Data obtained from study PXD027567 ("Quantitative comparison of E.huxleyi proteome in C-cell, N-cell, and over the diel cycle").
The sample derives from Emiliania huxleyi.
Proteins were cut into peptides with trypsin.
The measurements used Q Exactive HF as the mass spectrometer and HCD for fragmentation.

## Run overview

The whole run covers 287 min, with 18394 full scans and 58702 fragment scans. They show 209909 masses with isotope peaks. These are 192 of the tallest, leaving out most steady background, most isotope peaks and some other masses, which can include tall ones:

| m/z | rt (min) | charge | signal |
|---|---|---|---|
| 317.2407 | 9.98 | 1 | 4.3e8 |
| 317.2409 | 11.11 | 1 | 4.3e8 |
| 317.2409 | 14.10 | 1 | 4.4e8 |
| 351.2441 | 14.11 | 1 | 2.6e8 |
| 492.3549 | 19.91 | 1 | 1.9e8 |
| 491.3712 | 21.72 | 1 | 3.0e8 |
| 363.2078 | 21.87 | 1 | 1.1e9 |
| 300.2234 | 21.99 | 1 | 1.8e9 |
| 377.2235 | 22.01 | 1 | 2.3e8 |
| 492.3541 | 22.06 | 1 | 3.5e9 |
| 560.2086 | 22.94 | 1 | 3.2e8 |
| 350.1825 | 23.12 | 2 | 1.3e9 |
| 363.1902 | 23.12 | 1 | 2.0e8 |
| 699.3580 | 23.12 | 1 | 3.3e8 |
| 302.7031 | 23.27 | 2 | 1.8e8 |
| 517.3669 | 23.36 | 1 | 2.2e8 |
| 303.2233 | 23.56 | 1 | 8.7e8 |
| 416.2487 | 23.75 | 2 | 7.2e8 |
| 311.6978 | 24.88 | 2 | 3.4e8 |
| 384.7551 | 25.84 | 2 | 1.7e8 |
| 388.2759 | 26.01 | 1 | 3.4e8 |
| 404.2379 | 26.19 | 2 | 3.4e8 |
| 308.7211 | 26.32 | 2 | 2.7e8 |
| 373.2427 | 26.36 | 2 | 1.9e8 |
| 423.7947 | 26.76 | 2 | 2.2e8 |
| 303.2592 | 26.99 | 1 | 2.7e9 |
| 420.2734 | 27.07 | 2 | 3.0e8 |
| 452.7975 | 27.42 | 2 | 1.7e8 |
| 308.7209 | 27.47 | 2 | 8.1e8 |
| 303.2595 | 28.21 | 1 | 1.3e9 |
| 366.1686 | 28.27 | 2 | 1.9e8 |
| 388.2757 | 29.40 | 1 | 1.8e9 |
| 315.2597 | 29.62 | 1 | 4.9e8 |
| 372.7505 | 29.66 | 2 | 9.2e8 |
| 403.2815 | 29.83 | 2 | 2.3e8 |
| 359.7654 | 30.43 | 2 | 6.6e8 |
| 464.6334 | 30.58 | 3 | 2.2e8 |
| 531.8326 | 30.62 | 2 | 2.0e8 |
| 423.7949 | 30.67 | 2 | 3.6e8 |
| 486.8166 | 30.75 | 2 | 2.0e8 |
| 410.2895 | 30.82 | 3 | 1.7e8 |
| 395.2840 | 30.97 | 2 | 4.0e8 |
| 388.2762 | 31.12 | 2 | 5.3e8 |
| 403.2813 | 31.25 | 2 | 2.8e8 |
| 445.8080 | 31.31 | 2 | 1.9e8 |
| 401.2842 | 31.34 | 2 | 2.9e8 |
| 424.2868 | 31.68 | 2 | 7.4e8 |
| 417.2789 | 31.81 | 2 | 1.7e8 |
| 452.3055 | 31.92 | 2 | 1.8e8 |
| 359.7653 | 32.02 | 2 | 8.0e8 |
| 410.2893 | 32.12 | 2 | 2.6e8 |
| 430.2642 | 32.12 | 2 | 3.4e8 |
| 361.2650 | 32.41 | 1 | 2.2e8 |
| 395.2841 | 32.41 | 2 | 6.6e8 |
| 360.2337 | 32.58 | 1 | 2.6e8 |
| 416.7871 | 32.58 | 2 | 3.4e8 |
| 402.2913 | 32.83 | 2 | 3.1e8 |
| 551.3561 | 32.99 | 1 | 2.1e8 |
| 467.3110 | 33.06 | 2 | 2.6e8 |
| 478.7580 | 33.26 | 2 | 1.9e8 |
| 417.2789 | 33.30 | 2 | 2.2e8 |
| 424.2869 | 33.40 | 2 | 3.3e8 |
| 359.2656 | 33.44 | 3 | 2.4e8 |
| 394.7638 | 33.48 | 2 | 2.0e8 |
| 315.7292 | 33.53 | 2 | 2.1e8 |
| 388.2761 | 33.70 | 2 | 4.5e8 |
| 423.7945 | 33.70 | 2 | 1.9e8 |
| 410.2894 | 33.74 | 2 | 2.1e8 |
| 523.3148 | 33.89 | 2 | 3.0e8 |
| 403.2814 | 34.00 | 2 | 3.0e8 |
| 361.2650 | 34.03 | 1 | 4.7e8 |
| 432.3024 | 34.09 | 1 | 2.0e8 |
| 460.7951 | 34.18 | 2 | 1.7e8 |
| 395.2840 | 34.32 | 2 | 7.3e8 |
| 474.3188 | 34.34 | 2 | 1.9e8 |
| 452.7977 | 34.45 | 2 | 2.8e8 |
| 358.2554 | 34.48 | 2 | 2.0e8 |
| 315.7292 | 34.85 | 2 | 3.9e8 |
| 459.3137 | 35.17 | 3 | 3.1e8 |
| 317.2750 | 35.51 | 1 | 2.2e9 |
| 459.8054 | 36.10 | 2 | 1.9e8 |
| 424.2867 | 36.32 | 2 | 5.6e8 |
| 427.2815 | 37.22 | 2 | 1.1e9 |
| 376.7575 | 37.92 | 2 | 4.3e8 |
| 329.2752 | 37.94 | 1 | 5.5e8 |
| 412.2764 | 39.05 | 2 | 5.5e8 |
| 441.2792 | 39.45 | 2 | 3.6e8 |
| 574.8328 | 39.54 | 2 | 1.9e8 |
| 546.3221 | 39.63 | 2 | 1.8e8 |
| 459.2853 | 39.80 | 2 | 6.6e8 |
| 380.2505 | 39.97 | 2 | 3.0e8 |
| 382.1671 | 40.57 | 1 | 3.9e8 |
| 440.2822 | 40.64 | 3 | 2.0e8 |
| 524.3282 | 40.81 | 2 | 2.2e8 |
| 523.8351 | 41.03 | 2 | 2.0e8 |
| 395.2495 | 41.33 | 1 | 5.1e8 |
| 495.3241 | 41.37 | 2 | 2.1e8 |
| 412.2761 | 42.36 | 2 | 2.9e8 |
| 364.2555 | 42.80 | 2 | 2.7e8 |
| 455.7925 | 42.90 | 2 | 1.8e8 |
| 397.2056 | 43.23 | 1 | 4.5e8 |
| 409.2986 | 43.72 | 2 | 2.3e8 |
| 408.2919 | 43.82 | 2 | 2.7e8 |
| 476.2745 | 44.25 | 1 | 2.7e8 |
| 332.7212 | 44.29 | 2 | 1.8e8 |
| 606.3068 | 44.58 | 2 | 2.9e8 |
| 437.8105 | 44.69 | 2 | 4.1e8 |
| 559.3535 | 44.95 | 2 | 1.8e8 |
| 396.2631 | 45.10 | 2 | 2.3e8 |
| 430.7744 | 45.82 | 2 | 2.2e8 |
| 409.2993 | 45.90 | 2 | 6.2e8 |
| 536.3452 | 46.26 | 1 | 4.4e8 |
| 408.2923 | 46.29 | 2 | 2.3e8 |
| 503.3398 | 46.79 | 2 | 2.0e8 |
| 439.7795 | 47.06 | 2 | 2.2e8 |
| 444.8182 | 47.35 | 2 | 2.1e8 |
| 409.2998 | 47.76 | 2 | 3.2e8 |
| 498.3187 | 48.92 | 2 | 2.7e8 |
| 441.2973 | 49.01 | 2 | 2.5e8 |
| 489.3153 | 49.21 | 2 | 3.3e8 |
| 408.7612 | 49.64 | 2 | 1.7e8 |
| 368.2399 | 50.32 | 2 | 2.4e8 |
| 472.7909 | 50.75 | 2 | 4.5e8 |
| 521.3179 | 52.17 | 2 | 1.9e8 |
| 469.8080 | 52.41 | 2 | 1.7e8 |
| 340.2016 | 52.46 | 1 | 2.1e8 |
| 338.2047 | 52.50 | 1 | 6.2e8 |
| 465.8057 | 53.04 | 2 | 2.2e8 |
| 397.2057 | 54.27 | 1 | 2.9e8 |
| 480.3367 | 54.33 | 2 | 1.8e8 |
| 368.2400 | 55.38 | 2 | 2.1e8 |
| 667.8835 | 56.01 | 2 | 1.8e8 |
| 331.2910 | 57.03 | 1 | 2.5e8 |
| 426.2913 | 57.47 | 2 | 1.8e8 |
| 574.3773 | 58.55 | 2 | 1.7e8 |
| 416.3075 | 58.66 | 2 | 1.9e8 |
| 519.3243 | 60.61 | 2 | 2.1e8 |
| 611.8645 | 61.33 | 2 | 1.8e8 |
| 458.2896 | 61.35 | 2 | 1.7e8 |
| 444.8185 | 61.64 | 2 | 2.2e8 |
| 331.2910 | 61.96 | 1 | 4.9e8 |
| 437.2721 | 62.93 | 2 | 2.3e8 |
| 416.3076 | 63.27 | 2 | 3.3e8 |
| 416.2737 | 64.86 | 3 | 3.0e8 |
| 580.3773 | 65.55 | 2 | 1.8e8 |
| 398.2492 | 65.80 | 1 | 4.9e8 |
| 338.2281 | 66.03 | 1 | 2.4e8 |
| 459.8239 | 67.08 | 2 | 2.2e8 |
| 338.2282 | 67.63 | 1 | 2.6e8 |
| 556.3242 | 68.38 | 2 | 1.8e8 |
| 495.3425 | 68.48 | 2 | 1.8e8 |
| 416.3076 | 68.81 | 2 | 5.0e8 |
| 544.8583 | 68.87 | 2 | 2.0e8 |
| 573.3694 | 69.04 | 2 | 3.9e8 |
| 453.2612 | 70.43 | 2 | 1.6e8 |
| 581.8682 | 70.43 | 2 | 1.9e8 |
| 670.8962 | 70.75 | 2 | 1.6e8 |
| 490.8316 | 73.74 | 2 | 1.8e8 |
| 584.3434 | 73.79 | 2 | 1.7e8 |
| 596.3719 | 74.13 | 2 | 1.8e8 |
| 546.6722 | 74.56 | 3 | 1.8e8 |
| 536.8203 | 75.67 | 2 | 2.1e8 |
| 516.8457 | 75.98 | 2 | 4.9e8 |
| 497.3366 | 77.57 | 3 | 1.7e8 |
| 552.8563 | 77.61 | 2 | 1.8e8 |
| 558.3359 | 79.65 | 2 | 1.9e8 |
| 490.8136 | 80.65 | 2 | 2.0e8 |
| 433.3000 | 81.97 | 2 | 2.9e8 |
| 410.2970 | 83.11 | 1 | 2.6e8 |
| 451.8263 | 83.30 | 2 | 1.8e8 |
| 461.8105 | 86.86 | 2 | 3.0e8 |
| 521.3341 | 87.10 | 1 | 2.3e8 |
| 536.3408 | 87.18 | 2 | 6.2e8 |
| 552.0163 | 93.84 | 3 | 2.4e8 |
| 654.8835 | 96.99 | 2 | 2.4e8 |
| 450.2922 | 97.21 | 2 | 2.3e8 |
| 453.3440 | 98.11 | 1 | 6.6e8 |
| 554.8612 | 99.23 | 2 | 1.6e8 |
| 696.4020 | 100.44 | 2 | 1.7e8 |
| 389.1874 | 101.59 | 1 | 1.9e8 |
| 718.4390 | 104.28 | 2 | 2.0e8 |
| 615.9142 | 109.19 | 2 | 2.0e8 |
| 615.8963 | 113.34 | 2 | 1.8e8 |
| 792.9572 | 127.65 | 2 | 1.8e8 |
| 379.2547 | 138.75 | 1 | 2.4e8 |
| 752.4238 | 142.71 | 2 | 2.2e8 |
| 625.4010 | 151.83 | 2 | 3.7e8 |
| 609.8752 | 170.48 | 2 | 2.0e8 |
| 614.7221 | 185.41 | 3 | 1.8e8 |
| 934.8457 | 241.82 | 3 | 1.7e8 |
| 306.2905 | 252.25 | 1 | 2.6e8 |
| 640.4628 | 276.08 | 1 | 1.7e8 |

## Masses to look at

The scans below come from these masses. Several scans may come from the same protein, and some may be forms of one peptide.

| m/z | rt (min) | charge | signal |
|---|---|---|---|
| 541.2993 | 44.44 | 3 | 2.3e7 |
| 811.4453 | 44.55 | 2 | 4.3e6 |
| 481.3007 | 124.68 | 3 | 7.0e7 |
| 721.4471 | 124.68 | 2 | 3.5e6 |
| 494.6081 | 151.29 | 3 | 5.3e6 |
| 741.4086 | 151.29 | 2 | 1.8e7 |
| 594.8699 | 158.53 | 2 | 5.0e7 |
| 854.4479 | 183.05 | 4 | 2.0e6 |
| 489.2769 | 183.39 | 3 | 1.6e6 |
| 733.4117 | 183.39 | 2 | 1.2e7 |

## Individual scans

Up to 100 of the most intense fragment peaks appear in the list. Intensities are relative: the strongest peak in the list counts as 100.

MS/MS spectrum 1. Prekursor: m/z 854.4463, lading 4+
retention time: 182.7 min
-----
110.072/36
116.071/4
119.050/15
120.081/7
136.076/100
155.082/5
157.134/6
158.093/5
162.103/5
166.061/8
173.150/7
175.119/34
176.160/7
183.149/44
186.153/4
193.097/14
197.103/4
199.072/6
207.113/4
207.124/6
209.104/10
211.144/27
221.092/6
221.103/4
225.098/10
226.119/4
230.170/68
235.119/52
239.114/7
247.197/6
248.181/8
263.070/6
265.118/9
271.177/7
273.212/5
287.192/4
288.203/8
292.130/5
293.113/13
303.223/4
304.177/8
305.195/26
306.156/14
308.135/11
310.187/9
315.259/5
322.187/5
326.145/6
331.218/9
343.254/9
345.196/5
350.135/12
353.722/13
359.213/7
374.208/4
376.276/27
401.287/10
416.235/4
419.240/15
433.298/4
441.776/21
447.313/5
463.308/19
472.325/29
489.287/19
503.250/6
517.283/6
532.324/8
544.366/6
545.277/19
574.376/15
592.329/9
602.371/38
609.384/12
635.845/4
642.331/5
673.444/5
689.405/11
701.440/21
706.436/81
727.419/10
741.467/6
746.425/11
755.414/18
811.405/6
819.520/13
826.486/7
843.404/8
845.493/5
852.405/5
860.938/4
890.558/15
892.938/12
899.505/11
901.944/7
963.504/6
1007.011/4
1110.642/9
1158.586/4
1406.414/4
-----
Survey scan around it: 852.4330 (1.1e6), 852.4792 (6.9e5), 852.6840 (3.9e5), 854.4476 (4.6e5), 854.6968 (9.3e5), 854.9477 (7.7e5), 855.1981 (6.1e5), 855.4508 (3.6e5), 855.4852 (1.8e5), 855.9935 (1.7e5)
ID: (tmt)-TTGIVM(ox)DSGDGVSHTVPIYEGYALPHAILR
Certainty: 99%
Other contenders: none
From: Actin/actin-like protein alternative (ACT-1, R1FBF9)
Marked peaks:
imm H: 110.072
imm Y: 136.076
y1-NH3: 158.093
y1: 175.119
internal-PI-CO: 183.149
internal-GY-CO: 193.097
internal-SH-CO: 197.103
internal-PH-CO: 207.124
internal-HA: 209.104
internal-PI: 211.144
internal-GY: 221.092
internal-HT-H2O: 221.103
internal-SH: 225.098
whole tag: 230.170
internal-PH: 235.119
internal-HT: 239.114
internal-M(ox)D: 263.070
internal-YE-CO: 265.118
y2-NH3: 271.177
y2: 288.203
internal-GYA: 292.130
internal-YE: 293.113
a1: 303.223
y5++: 305.195
internal-PHA: 306.156
internal-SHT-H2O: 308.135
internal-HAI: 322.187
internal-SHT: 326.145
b1: 331.218
internal-YEG: 350.135
y6++: 353.722
internal-PIY: 374.208
y3: 401.287
internal-ALPH: 419.240
y4: 472.325
b3: 489.287
internal-PIYE: 503.250
internal-PHAIL: 532.324
a4: 574.376
b4: 602.371
y5: 609.384
a5: 673.444
y6-NH3: 689.405
b5: 701.440
y6: 706.436
y7: 819.520
b15-H2O++: 843.404
b15++: 852.405
y8: 890.558
b16-H2O++: 892.938
b7-CH4SO: 899.505
b16++: 901.944
b7: 963.504
b18++: 1007.011
y10: 1110.642
b10-CH4SO: 1158.586

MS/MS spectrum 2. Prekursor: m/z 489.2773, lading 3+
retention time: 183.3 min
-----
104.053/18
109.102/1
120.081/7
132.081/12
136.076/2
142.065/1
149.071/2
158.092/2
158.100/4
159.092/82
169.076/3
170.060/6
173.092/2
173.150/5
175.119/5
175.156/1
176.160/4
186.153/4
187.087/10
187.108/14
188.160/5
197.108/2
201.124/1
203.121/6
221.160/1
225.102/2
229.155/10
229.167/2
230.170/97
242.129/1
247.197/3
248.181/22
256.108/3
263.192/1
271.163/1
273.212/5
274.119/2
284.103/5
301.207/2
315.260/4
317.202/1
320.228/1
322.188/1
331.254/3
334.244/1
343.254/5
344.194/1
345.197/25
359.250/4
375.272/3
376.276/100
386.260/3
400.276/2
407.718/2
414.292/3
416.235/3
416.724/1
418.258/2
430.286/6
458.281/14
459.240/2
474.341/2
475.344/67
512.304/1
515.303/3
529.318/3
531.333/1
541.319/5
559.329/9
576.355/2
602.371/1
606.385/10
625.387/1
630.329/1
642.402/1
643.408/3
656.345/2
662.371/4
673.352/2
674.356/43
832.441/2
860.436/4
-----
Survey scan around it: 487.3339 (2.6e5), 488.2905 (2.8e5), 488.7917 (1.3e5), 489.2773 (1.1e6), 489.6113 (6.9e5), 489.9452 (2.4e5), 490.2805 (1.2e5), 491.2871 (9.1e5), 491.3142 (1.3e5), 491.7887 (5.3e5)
ID: (tmt)-DLTDWMVK(tmt)
Certainty: 99%
Other contenders: none
From: Actin/actin-like protein alternative (ACT-1, R1FBF9)
Marked peaks:
imm M: 104.053
imm W: 159.092
whole tag: 230.170
a1: 317.202
b1: 345.197
y1-NH3: 359.250
y1: 376.276
a2: 430.286
b2: 458.281
y2: 475.344
a3: 531.333
b3-H2O: 541.319
b3: 559.329
y3: 606.385
b4-H2O: 656.345
b4: 674.356
a5: 832.441
b5: 860.436

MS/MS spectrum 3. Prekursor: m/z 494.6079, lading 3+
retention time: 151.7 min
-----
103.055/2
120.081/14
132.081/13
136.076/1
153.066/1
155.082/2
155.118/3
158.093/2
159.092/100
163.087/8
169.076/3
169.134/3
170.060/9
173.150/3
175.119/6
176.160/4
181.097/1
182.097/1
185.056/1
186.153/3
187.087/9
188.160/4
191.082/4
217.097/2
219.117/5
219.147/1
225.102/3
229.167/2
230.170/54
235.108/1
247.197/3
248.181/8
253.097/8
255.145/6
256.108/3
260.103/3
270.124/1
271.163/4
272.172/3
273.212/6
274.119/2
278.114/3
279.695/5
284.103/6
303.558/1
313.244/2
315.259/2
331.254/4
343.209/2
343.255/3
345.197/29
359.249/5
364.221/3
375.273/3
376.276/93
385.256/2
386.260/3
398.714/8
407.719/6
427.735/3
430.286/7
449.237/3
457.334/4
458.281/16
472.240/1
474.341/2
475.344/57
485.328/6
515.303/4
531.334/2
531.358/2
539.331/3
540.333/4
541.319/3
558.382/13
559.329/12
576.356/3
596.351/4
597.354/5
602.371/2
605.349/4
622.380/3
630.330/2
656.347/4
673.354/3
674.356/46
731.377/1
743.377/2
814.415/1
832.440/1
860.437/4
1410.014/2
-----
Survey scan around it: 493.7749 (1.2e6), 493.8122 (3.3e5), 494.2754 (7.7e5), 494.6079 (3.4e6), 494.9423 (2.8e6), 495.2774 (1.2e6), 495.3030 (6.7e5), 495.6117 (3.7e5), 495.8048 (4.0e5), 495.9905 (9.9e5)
Against scan 2, the neutral mass is about 15.99 Da heavier. The peaks in common include scan 2's b1, b2, b3, b4, b5, y1 and y2. Shifted by that mass: scan 2's y3 to 622.380.
ID: (tmt)-DLTDWM(ox)VK(tmt)
Certainty: 99%
Other contenders: none
From: Actin/actin-like protein alternative (ACT-1, R1FBF9)
Marked peaks:
imm W: 159.092
whole tag: 230.170
b1: 345.197
y1-NH3: 359.249
y1: 376.276
a2: 430.286
y2-H2O: 457.334
b2: 458.281
y2: 475.344
a3: 531.334
b3-H2O: 541.319
y3-CH4SO: 558.382
b3: 559.329
y3-NH3: 605.349
y3: 622.380
b4-H2O: 656.347
b4: 674.356
a5: 832.440
b5: 860.437

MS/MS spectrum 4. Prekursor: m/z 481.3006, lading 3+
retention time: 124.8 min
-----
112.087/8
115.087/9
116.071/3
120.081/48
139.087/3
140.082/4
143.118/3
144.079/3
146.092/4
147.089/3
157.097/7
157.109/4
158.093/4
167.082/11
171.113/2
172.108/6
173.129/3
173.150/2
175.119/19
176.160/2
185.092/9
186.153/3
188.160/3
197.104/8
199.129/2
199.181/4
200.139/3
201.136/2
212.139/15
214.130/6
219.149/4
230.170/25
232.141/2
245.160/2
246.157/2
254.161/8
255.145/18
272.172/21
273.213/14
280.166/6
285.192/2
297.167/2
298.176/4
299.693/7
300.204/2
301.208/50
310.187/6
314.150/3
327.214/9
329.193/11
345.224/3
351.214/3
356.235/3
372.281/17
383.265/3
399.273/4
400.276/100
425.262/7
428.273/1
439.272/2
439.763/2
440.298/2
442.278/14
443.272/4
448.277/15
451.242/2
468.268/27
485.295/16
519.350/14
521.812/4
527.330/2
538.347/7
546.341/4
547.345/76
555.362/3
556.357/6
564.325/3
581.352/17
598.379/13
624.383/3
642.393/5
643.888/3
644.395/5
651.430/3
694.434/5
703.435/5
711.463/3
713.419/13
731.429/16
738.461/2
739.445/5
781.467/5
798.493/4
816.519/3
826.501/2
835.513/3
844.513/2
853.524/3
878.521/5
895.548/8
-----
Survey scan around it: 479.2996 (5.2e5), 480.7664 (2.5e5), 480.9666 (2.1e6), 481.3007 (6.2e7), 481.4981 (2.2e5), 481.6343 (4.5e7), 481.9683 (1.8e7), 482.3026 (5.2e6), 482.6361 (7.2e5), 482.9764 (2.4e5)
ID: (tmt)-AVFPSIIGRPR
Certainty: 99%
Other contenders: none
From: Actin/actin-like protein alternative (ACT-1, R1FBF9)
Marked peaks:
imm R-NH3: 112.087
imm F: 120.081
internal-IG-CO: 143.118
internal-PS-CO: 157.097
y1-H2O: 157.109
y1-NH3: 158.093
internal-PS-H2O: 167.082
internal-IG: 171.113
y1: 175.119
internal-PS: 185.092
internal-GR: 214.130
whole tag: 230.170
y2-H2O: 254.161
y2-NH3: 255.145
y2: 272.172
a1: 273.213
internal-PSI-H2O: 280.166
internal-PSI: 298.176
y5++: 299.693
b1: 301.208
internal-IGR: 327.214
y6++: 356.235
a2: 372.281
b2: 400.276
y3: 428.273
y8-H2O++: 439.272
y8-NH3++: 439.763
internal-IIGR: 440.298
y8++: 448.277
y4-NH3: 468.268
y4: 485.295
a3: 519.350
y9++: 521.812
b3: 547.345
y5-NH3: 581.352
y5: 598.379
internal-PSIIGR: 624.383
b4: 644.395
y6-NH3: 694.434
a5: 703.435
y6: 711.463
b5-H2O: 713.419
b5: 731.429
y7-NH3: 781.467
y7: 798.493
a6: 816.519
b6-H2O: 826.501
b6: 844.513
y8-NH3: 878.521
y8: 895.548

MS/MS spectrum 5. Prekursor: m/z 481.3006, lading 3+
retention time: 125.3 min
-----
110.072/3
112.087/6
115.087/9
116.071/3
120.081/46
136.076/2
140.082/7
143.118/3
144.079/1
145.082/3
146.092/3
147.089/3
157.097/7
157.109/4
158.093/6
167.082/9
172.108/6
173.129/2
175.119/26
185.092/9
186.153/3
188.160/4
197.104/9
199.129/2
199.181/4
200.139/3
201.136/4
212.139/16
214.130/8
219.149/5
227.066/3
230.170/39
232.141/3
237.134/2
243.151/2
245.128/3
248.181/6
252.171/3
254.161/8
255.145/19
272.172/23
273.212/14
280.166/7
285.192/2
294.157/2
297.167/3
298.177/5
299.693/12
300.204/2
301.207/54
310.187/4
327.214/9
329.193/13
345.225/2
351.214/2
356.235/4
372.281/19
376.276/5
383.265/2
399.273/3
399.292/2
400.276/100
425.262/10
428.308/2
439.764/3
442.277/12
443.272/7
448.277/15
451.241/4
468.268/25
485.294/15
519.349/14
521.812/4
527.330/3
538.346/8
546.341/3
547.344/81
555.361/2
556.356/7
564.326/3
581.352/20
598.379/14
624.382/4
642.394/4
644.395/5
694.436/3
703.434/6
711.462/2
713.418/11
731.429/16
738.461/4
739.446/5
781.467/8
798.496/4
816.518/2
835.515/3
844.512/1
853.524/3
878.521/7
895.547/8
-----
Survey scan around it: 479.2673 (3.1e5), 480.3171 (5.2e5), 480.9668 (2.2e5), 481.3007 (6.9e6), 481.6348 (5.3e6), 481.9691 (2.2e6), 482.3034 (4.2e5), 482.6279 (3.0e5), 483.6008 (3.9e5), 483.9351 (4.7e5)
Same precursor as scan 4. Recurring here: that scan's y5, y5++, y6, y6++, y7, y8, y8++ and y9++.
ID: (tmt)-AVFPSIIGRPR
Certainty: 99%
Other contenders: none
From: Actin/actin-like protein alternative (ACT-1, R1FBF9)
Marked peaks:
imm R-NH3: 112.087
imm F: 120.081
internal-PS-CO: 157.097
y1-H2O: 157.109
y1-NH3: 158.093
internal-PS-H2O: 167.082
y1: 175.119
internal-PS: 185.092
internal-GR: 214.130
whole tag: 230.170
y4++: 243.151
internal-FP: 245.128
y2-H2O: 254.161
y2-NH3: 255.145
y2: 272.172
a1: 273.212
internal-PSI-H2O: 280.166
internal-PSI: 298.177
y5++: 299.693
b1: 301.207
internal-IGR: 327.214
y6++: 356.235
a2: 372.281
b2: 400.276
y8-NH3++: 439.764
y8++: 448.277
y4-NH3: 468.268
y4: 485.294
a3: 519.349
y9++: 521.812
b3: 547.344
y5-NH3: 581.352
y5: 598.379
internal-PSIIGR: 624.382
b4: 644.395
y6-NH3: 694.436
a5: 703.434
y6: 711.462
b5-H2O: 713.418
b5: 731.429
y7-NH3: 781.467
y7: 798.496
a6: 816.518
b6: 844.512
y8-NH3: 878.521
y8: 895.547

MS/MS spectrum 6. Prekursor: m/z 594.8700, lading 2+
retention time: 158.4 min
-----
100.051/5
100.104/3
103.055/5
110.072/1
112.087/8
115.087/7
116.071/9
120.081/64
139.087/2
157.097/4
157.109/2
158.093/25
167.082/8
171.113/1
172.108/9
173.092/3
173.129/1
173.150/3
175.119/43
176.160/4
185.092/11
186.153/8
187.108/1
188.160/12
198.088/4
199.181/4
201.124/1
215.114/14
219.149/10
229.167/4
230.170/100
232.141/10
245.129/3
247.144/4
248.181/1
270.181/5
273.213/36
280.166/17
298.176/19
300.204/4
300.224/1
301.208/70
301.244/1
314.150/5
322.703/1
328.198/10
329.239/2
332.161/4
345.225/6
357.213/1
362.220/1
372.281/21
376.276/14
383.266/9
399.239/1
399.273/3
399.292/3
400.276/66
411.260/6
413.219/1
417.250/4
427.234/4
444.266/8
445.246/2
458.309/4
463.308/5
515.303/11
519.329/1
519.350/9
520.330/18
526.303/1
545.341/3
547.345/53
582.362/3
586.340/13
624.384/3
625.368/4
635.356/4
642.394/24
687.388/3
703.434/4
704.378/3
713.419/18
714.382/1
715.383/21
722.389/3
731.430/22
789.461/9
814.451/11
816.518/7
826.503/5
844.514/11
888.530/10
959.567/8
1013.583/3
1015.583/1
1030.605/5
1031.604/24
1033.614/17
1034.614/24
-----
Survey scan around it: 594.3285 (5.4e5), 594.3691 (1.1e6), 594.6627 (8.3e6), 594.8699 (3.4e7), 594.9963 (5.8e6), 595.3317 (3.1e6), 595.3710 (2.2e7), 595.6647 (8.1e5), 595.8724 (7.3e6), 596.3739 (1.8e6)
Against scan 4, the neutral mass is about 253.15 Da lighter. Recurring here: scan 4's b1, b2, b3, b5, b6 and y1. Moved by the same mass: that scan's y4 to 232.141 (y2 here), y5 to 345.225 (y3 here), y6 to 458.309 (y4 here), y7 to 545.341 (y5 here), y8 to 642.394 (y6 here).
ID: (tmt)-AVFPSIIGR
Certainty: 99%
Other contenders: none
From: Actin/actin-like protein alternative (ACT-1, R1FBF9)
Marked peaks:
imm R-NH3: 112.087
imm F: 120.081
internal-PS-CO: 157.097
y1-H2O: 157.109
y1-NH3: 158.093
internal-PS-H2O: 167.082
internal-IG: 171.113
internal-SI-CO: 173.129
y1: 175.119
internal-PS: 185.092
internal-SI: 201.124
y2-NH3: 215.114
internal-VF-CO: 219.149
whole tag: 230.170
y2: 232.141
internal-FP: 245.129
internal-VF: 247.144
a1: 273.213
internal-PSI-H2O: 280.166
internal-PSI: 298.176
b1: 301.208
internal-FPS-H2O: 314.150
y3-NH3: 328.198
internal-FPS: 332.161
y3: 345.225
a2: 372.281
b2: 400.276
internal-PSII: 411.260
internal-FPSI: 445.246
y4: 458.309
a3: 519.350
y5: 545.341
b3: 547.345
y6-H2O: 624.384
y6-NH3: 625.368
y6: 642.394
a5: 703.434
b5-H2O: 713.419
b5: 731.430
y7: 789.461
a6: 816.518
b6-H2O: 826.503
b6: 844.514
y8: 888.530

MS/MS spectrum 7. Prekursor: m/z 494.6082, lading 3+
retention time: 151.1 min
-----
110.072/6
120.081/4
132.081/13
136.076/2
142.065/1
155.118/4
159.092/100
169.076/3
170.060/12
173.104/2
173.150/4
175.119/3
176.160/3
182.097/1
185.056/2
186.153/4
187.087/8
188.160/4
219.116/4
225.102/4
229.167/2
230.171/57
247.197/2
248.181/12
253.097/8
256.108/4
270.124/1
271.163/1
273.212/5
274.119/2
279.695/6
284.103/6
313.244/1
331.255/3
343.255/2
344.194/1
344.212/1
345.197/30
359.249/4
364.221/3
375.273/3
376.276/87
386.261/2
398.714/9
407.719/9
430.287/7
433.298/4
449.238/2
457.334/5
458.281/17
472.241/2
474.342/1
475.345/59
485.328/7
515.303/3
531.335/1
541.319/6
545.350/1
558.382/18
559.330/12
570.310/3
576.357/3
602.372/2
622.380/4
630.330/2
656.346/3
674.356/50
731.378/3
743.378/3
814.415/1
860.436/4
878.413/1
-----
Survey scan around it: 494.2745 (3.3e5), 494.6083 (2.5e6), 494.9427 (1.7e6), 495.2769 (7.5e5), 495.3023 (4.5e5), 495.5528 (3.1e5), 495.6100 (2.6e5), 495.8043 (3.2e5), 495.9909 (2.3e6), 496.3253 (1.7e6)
The same precursor as scan 3. The peaks in common include that scan's b1, b2, b3, b4, b5, y1, y2 and y3.
ID: (tmt)-DLTDWM(ox)VK(tmt)
Certainty: 99%
Other contenders: none
From: Actin/actin-like protein alternative (ACT-1, R1FBF9)
Marked peaks:
imm W: 159.092
whole tag: 230.171
b1: 345.197
y1-NH3: 359.249
y1: 376.276
a2: 430.287
y2-H2O: 457.334
b2: 458.281
y2: 475.345
a3: 531.335
b3-H2O: 541.319
y3-CH4SO: 558.382
b3: 559.330
y3: 622.380
b4-H2O: 656.346
b4: 674.356
b5: 860.436

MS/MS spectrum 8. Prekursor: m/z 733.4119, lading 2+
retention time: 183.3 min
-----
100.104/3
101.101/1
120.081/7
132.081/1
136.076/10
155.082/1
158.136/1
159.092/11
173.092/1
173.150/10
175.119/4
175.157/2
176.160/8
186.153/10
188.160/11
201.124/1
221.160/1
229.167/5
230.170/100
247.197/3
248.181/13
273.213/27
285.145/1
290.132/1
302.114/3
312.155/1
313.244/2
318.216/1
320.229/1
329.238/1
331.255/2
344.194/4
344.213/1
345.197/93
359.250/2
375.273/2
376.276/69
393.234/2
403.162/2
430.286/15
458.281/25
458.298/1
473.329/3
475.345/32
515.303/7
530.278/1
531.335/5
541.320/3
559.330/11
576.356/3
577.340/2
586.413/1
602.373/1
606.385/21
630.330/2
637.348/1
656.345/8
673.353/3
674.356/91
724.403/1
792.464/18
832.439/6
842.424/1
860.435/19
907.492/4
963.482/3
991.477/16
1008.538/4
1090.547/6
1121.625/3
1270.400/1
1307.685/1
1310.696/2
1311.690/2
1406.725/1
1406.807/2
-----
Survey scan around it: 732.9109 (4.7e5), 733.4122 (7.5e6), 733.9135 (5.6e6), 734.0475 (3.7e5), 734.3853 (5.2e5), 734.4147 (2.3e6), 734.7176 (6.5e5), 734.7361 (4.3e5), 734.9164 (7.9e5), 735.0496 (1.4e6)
Same neutral mass as scan 2, in a different charge state and at about the same time. Recurring here: that scan's b1, b2, b3, b4, b5, y1, y2 and y3.
ID: (tmt)-DLTDWMVK(tmt)
Certainty: 99%
Other contenders: none
From: Actin/actin-like protein alternative (ACT-1, R1FBF9)
Marked peaks:
imm W: 159.092
whole tag: 230.170
internal-DW: 302.114
b1: 345.197
y1-NH3: 359.250
y1: 376.276
internal-TDW: 403.162
a2: 430.286
b2: 458.281
y2: 475.345
a3: 531.335
b3-H2O: 541.320
b3: 559.330
y3: 606.385
b4-H2O: 656.345
b4: 674.356
precursor-H2O++: 724.403
y4: 792.464
a5: 832.439
b5-H2O: 842.424
b5: 860.435
y5: 907.492
a6: 963.482
b6: 991.477
y6: 1008.538
b7: 1090.547
y7: 1121.625

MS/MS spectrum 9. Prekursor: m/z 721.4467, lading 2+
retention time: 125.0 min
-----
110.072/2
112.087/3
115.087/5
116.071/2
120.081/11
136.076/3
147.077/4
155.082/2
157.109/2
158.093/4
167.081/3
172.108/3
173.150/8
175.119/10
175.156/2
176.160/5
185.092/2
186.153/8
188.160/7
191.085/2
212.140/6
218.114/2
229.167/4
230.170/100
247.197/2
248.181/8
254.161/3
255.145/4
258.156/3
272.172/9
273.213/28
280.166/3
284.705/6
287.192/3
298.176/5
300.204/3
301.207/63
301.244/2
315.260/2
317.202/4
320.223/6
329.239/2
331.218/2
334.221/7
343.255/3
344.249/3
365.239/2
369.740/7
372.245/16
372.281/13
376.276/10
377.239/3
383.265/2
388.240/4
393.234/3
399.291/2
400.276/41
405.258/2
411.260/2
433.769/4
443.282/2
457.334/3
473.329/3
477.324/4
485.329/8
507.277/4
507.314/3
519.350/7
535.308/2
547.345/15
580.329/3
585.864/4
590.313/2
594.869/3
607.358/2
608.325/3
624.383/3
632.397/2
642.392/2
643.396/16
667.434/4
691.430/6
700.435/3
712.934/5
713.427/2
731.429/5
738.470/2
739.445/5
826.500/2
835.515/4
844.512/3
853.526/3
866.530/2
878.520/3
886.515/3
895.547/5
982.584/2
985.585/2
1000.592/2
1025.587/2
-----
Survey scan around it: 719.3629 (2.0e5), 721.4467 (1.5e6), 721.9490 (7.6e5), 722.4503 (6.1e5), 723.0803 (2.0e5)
The same neutral mass as scan 4, in a different charge state and at about the same time. Shared peaks include that scan's b1, b2, b3, b5, b6, y1, y2 and y8.
ID: (tmt)-AVFPSIIGRPR
Certainty: 99%
Other contenders: none
From: Actin/actin-like protein alternative (ACT-1, R1FBF9)
Marked peaks:
imm R-NH3: 112.087
imm F: 120.081
y1-H2O: 157.109
y1-NH3: 158.093
y1: 175.119
whole tag: 230.170
y2-H2O: 254.161
y2-NH3: 255.145
y2: 272.172
a1: 273.213
internal-PSI-H2O: 280.166
internal-PSI: 298.176
b1: 301.207
a2: 372.281
b2: 400.276
internal-PSII: 411.260
a3: 519.350
b3: 547.345
b9++: 585.864
internal-PSIIGR: 624.383
precursor-NH3++: 712.934
b5: 731.429
b6-H2O: 826.500
b6: 844.512
y8-NH3: 878.520
y8: 895.547
y9-NH3: 1025.587

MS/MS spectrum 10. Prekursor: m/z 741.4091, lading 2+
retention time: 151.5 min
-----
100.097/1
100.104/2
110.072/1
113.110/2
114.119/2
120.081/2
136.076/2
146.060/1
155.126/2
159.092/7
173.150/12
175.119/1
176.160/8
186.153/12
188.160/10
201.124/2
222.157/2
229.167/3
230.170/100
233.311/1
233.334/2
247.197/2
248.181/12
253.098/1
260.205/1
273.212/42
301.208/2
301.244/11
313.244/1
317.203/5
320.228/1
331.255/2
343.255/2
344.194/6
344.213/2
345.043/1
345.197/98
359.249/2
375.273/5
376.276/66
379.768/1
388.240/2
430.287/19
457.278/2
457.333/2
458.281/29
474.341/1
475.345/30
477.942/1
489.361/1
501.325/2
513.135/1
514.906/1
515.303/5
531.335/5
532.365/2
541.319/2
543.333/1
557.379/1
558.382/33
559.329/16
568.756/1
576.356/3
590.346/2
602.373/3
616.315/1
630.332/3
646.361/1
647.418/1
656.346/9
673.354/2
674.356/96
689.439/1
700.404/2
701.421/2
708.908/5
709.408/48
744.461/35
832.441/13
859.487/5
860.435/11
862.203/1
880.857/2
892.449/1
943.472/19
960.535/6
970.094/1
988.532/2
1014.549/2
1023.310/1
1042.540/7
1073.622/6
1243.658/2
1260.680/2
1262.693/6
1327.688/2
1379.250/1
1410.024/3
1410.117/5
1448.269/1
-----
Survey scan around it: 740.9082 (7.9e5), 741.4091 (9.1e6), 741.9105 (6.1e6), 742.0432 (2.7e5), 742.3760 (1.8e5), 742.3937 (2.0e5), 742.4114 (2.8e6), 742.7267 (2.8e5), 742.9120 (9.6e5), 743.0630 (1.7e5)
Same neutral mass as scan 7, at another charge and at about the same time. Shared peaks include scan 7's b1, b2, b3, b4, b5, y1 and y2.
ID: (tmt)-DLTDWM(ox)VK(tmt)
Certainty: 99%
Other contenders: none
From: Actin/actin-like protein alternative (ACT-1, R1FBF9)
Marked peaks:
imm W: 159.092
whole tag: 230.170
a1: 317.203
b1: 345.197
y1-NH3: 359.249
y1: 376.276
a2: 430.287
y2-H2O: 457.333
b2: 458.281
y2: 475.345
a3: 531.335
b3-H2O: 541.319
y3-CH4SO: 558.382
b3: 559.329
a4: 646.361
b4-H2O: 656.346
b4: 674.356
precursor-CH4SO++: 709.408
y4-CH4SO: 744.461
a5: 832.441
y5-CH4SO: 859.487
b5: 860.435
b6-CH4SO: 943.472
y6-CH4SO: 960.535
b7-CH4SO: 1042.540
y7-CH4SO: 1073.622

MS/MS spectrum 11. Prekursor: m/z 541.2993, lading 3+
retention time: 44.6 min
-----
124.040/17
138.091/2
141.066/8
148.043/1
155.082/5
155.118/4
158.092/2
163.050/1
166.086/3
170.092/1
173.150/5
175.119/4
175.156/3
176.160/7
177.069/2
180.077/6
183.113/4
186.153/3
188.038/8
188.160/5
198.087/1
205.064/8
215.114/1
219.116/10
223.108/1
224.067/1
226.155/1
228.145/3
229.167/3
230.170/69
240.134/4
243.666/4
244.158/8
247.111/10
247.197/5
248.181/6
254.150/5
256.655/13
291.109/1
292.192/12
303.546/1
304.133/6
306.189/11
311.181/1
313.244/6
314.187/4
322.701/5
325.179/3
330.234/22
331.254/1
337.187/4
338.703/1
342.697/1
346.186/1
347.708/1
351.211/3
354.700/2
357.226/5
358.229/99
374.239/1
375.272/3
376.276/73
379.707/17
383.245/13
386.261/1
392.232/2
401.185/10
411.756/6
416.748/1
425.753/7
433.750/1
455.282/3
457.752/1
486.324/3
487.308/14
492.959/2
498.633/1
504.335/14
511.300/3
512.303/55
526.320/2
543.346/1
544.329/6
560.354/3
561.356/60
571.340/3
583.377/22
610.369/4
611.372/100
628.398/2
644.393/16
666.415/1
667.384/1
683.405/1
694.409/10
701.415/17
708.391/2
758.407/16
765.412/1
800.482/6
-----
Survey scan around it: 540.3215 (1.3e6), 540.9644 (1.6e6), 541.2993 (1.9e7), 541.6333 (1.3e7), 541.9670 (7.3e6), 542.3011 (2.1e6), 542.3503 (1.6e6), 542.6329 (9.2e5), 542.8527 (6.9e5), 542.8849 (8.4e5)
ID: (tmt)-QPGVM(ox)VGM(ox)GQK(tmt)
Certainty: 99%
Other contenders: none
From: Actin/actin-like protein alternative (ACT-1, R1FBF9)
Marked peaks:
internal-PG: 155.082
internal-GM(ox)-CO: 177.069
internal-GM(ox): 205.064
internal-VM(ox)-CO: 219.116
whole tag: 230.170
y2-NH3++: 244.158
internal-VM(ox): 247.111
internal-PGV: 254.150
internal-GVM(ox): 304.133
y4-CH4SO++: 322.701
a1: 330.234
y4-NH3++: 346.186
y4++: 354.700
b1: 358.229
y1: 376.276
internal-PGVM(ox): 401.185
b2: 455.282
y2-H2O: 486.324
y2-NH3: 487.308
y2: 504.335
b3: 512.303
y3-H2O: 543.346
y3-NH3: 544.329
y3: 561.356
a4: 583.377
b4: 611.372
y4-CH4SO: 644.393
b5-CH4SO: 694.409
y5-CH4SO: 701.415
y4: 708.391
b5: 758.407
y5: 765.412
y6-CH4SO: 800.482

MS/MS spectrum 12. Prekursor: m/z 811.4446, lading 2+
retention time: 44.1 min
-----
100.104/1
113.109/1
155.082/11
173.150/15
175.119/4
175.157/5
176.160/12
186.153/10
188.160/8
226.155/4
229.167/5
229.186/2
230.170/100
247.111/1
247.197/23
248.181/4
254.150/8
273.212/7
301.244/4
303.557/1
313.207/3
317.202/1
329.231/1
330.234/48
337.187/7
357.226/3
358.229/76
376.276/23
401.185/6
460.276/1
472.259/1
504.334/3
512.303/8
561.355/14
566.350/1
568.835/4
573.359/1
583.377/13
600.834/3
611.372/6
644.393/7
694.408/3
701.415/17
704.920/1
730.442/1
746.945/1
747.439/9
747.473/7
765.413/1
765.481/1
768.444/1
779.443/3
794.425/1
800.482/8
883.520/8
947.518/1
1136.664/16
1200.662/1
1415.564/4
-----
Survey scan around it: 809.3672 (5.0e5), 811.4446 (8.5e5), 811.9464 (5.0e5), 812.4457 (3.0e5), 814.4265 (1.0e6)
The same neutral mass as scan 11, in a different charge state. Recurring here: scan 11's b1, b3, b4, y1, y2, y3 and y5.
ID: (tmt)-QPGVM(ox)VGM(ox)GQK(tmt)
Certainty: 99%
Other contenders: none
From: Actin/actin-like protein alternative (ACT-1, R1FBF9)
Marked peaks:
whole tag: 230.170
internal-PGV: 254.150
a1: 330.234
b1: 358.229
y1: 376.276
internal-PGVM(ox): 401.185
y2: 504.334
b3: 512.303
y3: 561.355
a4: 583.377
b4: 611.372
y4-CH4SO: 644.393
b5-CH4SO: 694.408
y5-CH4SO: 701.415
y5: 765.413
precursor-CH4SO++: 779.443
y6-CH4SO: 800.482
y7-CH4SO: 947.518
y10-CH4SO: 1200.662

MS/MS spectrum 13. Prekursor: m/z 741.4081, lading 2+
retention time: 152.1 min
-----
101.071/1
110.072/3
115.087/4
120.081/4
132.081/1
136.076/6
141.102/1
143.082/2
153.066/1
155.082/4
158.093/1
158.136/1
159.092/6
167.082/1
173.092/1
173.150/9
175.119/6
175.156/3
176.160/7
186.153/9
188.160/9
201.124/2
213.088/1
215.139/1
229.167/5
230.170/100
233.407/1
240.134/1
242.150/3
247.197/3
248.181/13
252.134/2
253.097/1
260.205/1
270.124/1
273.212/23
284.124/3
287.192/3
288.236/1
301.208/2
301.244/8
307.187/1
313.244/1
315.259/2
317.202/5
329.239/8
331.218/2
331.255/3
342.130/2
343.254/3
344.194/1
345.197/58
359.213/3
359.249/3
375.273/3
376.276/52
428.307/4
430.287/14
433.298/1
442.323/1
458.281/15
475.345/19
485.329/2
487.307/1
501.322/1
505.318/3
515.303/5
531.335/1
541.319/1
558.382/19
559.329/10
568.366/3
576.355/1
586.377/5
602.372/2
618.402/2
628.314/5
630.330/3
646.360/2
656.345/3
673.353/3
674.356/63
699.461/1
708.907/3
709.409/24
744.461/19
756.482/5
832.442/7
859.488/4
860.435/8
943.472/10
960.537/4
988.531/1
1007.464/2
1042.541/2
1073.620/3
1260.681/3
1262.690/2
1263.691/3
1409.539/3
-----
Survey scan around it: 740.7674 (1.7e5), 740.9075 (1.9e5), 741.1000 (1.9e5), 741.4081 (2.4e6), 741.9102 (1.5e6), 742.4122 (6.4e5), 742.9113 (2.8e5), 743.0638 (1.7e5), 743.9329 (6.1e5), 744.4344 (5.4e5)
The same neutral mass as scan 3, in a different charge state and at about the same time. Recurring here: scan 3's b1, b2, b3, b4, b5, y1 and y2.
ID: (tmt)-DLTDWM(ox)VK(tmt)
Certainty: 99%
Other contenders: none
From: Actin/actin-like protein alternative (ACT-1, R1FBF9)
Marked peaks:
imm W: 159.092
whole tag: 230.170
a1: 317.202
b1: 345.197
y1-NH3: 359.249
y1: 376.276
a2: 430.287
b2: 458.281
y2: 475.345
a3: 531.335
b3-H2O: 541.319
y3-CH4SO: 558.382
b3: 559.329
a4: 646.360
b4-H2O: 656.345
b4: 674.356
precursor-CH4SO++: 709.409
y4-CH4SO: 744.461
a5: 832.442
y5-CH4SO: 859.488
b5: 860.435
b6-CH4SO: 943.472
y6-CH4SO: 960.537
b6: 1007.464
b7-CH4SO: 1042.541
y7-CH4SO: 1073.620

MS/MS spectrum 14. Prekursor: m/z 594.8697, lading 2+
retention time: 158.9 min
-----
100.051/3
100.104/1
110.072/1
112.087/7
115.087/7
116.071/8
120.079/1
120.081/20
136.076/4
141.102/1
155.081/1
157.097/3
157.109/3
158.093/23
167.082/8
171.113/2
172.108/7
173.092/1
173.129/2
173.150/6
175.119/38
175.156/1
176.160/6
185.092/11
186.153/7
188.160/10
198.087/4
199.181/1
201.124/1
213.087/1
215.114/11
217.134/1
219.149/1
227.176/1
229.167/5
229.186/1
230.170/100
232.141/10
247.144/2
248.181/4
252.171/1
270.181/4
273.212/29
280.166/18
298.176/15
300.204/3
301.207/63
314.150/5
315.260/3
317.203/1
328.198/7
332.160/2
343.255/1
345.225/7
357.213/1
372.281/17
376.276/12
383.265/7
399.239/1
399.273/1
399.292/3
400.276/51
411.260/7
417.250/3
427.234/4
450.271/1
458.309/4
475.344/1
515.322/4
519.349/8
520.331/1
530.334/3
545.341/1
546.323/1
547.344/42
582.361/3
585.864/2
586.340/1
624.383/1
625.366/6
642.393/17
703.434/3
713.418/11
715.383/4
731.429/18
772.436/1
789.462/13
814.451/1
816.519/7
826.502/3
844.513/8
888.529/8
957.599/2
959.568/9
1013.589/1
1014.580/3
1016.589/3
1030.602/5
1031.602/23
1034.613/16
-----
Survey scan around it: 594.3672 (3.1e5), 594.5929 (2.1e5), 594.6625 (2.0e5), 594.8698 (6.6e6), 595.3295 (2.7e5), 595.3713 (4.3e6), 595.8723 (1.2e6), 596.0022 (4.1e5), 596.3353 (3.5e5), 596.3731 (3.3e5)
Same precursor as scan 6. Shared peaks include scan 6's y1, y2, y3, y4, y5, y6, y7 and y8.
ID: (tmt)-AVFPSIIGR
Certainty: 99%
Other contenders: none
From: Actin/actin-like protein alternative (ACT-1, R1FBF9)
Marked peaks:
imm R-NH3: 112.087
imm F: 120.081
internal-PS-CO: 157.097
y1-H2O: 157.109
y1-NH3: 158.093
internal-PS-H2O: 167.082
internal-IG: 171.113
internal-SI-CO: 173.129
y1: 175.119
internal-PS: 185.092
internal-II-CO: 199.181
internal-SI: 201.124
y2-NH3: 215.114
internal-VF-CO: 219.149
internal-II: 227.176
whole tag: 230.170
y2: 232.141
internal-VF: 247.144
a1: 273.212
internal-PSI-H2O: 280.166
internal-PSI: 298.176
b1: 301.207
internal-FPS-H2O: 314.150
y3-NH3: 328.198
internal-FPS: 332.160
y3: 345.225
a2: 372.281
b2: 400.276
internal-PSII: 411.260
y4: 458.309
a3: 519.349
y5: 545.341
b3: 547.344
precursor-H2O++: 585.864
y6-H2O: 624.383
y6-NH3: 625.366
y6: 642.393
a5: 703.434
b5-H2O: 713.418
b5: 731.429
y7-NH3: 772.436
y7: 789.462
a6: 816.519
b6-H2O: 826.502
b6: 844.513
y8: 888.529
b7: 957.599

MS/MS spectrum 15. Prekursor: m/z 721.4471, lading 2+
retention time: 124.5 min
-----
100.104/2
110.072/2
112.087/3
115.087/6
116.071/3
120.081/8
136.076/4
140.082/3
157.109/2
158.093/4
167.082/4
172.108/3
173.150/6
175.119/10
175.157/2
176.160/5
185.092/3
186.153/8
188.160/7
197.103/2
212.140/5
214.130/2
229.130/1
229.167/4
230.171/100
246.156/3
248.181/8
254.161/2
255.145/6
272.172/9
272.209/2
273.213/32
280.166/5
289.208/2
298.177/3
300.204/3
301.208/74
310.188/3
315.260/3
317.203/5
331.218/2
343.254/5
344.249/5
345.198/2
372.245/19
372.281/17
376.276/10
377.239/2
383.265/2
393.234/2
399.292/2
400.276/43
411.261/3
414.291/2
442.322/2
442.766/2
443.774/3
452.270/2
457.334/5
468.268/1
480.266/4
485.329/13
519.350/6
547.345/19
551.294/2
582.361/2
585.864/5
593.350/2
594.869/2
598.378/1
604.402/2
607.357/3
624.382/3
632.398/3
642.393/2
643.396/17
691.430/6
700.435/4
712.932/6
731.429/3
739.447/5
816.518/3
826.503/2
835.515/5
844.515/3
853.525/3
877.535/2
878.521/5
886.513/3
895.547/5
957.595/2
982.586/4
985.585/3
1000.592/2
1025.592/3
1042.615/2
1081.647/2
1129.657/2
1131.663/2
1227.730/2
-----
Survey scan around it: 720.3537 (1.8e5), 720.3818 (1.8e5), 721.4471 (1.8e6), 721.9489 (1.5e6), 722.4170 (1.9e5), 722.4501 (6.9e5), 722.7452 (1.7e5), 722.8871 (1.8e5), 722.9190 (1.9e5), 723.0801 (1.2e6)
Same neutral mass as scan 4, at another charge and at about the same time. The peaks in common include scan 4's b2, b3, b5, b6, y1, y2, y5 and y8.
ID: (tmt)-AVFPSIIGRPR
Certainty: 99%
Other contenders: none
From: Actin/actin-like protein alternative (ACT-1, R1FBF9)
Marked peaks:
imm R-NH3: 112.087
imm F: 120.081
y1-H2O: 157.109
y1-NH3: 158.093
internal-PS-H2O: 167.082
y1: 175.119
internal-PS: 185.092
internal-GR: 214.130
whole tag: 230.171
y2-H2O: 254.161
y2-NH3: 255.145
y2: 272.172
a1: 273.213
internal-PSI-H2O: 280.166
internal-PSI: 298.177
b1: 301.208
a2: 372.281
b2: 400.276
internal-PSII: 411.261
y4-NH3: 468.268
a3: 519.350
b3: 547.345
b9++: 585.864
y5: 598.378
internal-PSIIGR: 624.382
precursor-NH3++: 712.932
b5: 731.429
a6: 816.518
b6-H2O: 826.503
b6: 844.515
y8-H2O: 877.535
y8-NH3: 878.521
y8: 895.547
b7: 957.595
y9-NH3: 1025.592
y9: 1042.615

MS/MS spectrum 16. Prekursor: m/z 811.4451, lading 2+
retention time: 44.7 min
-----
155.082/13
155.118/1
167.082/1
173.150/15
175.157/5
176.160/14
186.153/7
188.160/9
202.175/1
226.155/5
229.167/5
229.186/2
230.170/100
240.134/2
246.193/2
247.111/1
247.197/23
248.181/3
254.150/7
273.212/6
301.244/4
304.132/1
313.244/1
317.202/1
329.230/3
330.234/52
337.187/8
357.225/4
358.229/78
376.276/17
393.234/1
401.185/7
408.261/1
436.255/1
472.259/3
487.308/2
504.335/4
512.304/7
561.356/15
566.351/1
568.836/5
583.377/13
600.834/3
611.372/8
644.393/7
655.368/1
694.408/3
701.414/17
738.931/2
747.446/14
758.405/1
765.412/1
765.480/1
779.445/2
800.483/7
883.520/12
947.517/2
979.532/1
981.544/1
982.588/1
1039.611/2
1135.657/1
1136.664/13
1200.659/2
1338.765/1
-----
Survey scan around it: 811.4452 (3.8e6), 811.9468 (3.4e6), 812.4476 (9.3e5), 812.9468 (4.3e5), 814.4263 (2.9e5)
The same neutral mass as scan 11, at another charge and at about the same time. Shared peaks include scan 11's b1, b3, b4, b5, y1, y2, y3 and y5.
ID: (tmt)-QPGVM(ox)VGM(ox)GQK(tmt)
Certainty: 99%
Other contenders: none
From: Actin/actin-like protein alternative (ACT-1, R1FBF9)
Marked peaks:
whole tag: 230.170
internal-PGV: 254.150
internal-GVM(ox): 304.132
a1: 330.234
b1: 358.229
y1: 376.276
internal-PGVM(ox): 401.185
y2-NH3: 487.308
y2: 504.335
b3: 512.304
y3: 561.356
a4: 583.377
b4: 611.372
y4-CH4SO: 644.393
b5-CH4SO: 694.408
y5-CH4SO: 701.414
b5: 758.405
y5: 765.412
precursor-CH4SO++: 779.445
y6-CH4SO: 800.483
y7-CH4SO: 947.517
y10-CH4SO: 1200.659

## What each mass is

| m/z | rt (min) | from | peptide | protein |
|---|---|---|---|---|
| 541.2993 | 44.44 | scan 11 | (tmt)-QPGVM(ox)VGM(ox)GQK(tmt) | ACT-1 |
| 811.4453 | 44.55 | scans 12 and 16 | (tmt)-QPGVM(ox)VGM(ox)GQK(tmt) | ACT-1 |
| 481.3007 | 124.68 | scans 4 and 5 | (tmt)-AVFPSIIGRPR | ACT-1 |
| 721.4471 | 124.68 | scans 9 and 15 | (tmt)-AVFPSIIGRPR | ACT-1 |
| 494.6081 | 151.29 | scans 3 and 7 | (tmt)-DLTDWM(ox)VK(tmt) | ACT-1 |
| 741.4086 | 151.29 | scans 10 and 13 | (tmt)-DLTDWM(ox)VK(tmt) | ACT-1 |
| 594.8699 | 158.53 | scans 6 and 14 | (tmt)-AVFPSIIGR | ACT-1 |
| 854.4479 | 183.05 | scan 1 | (tmt)-TTGIVM(ox)DSGDGVSHTVPIYEGYALPHAILR | ACT-1 |
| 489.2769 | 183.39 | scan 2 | (tmt)-DLTDWMVK(tmt) | ACT-1 |
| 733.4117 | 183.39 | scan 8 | (tmt)-DLTDWMVK(tmt) | ACT-1 |

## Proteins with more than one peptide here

- Scans 1, 2, 3, 4, 5, 6, 7, 8, 9, 10, 11, 12, 13, 14, 15 and 16: 5 peptides of Actin/actin-like protein alternative (ACT-1, R1FBF9). These scans cover residues 30-51, 149-178 and 185-192 of its 378 residues.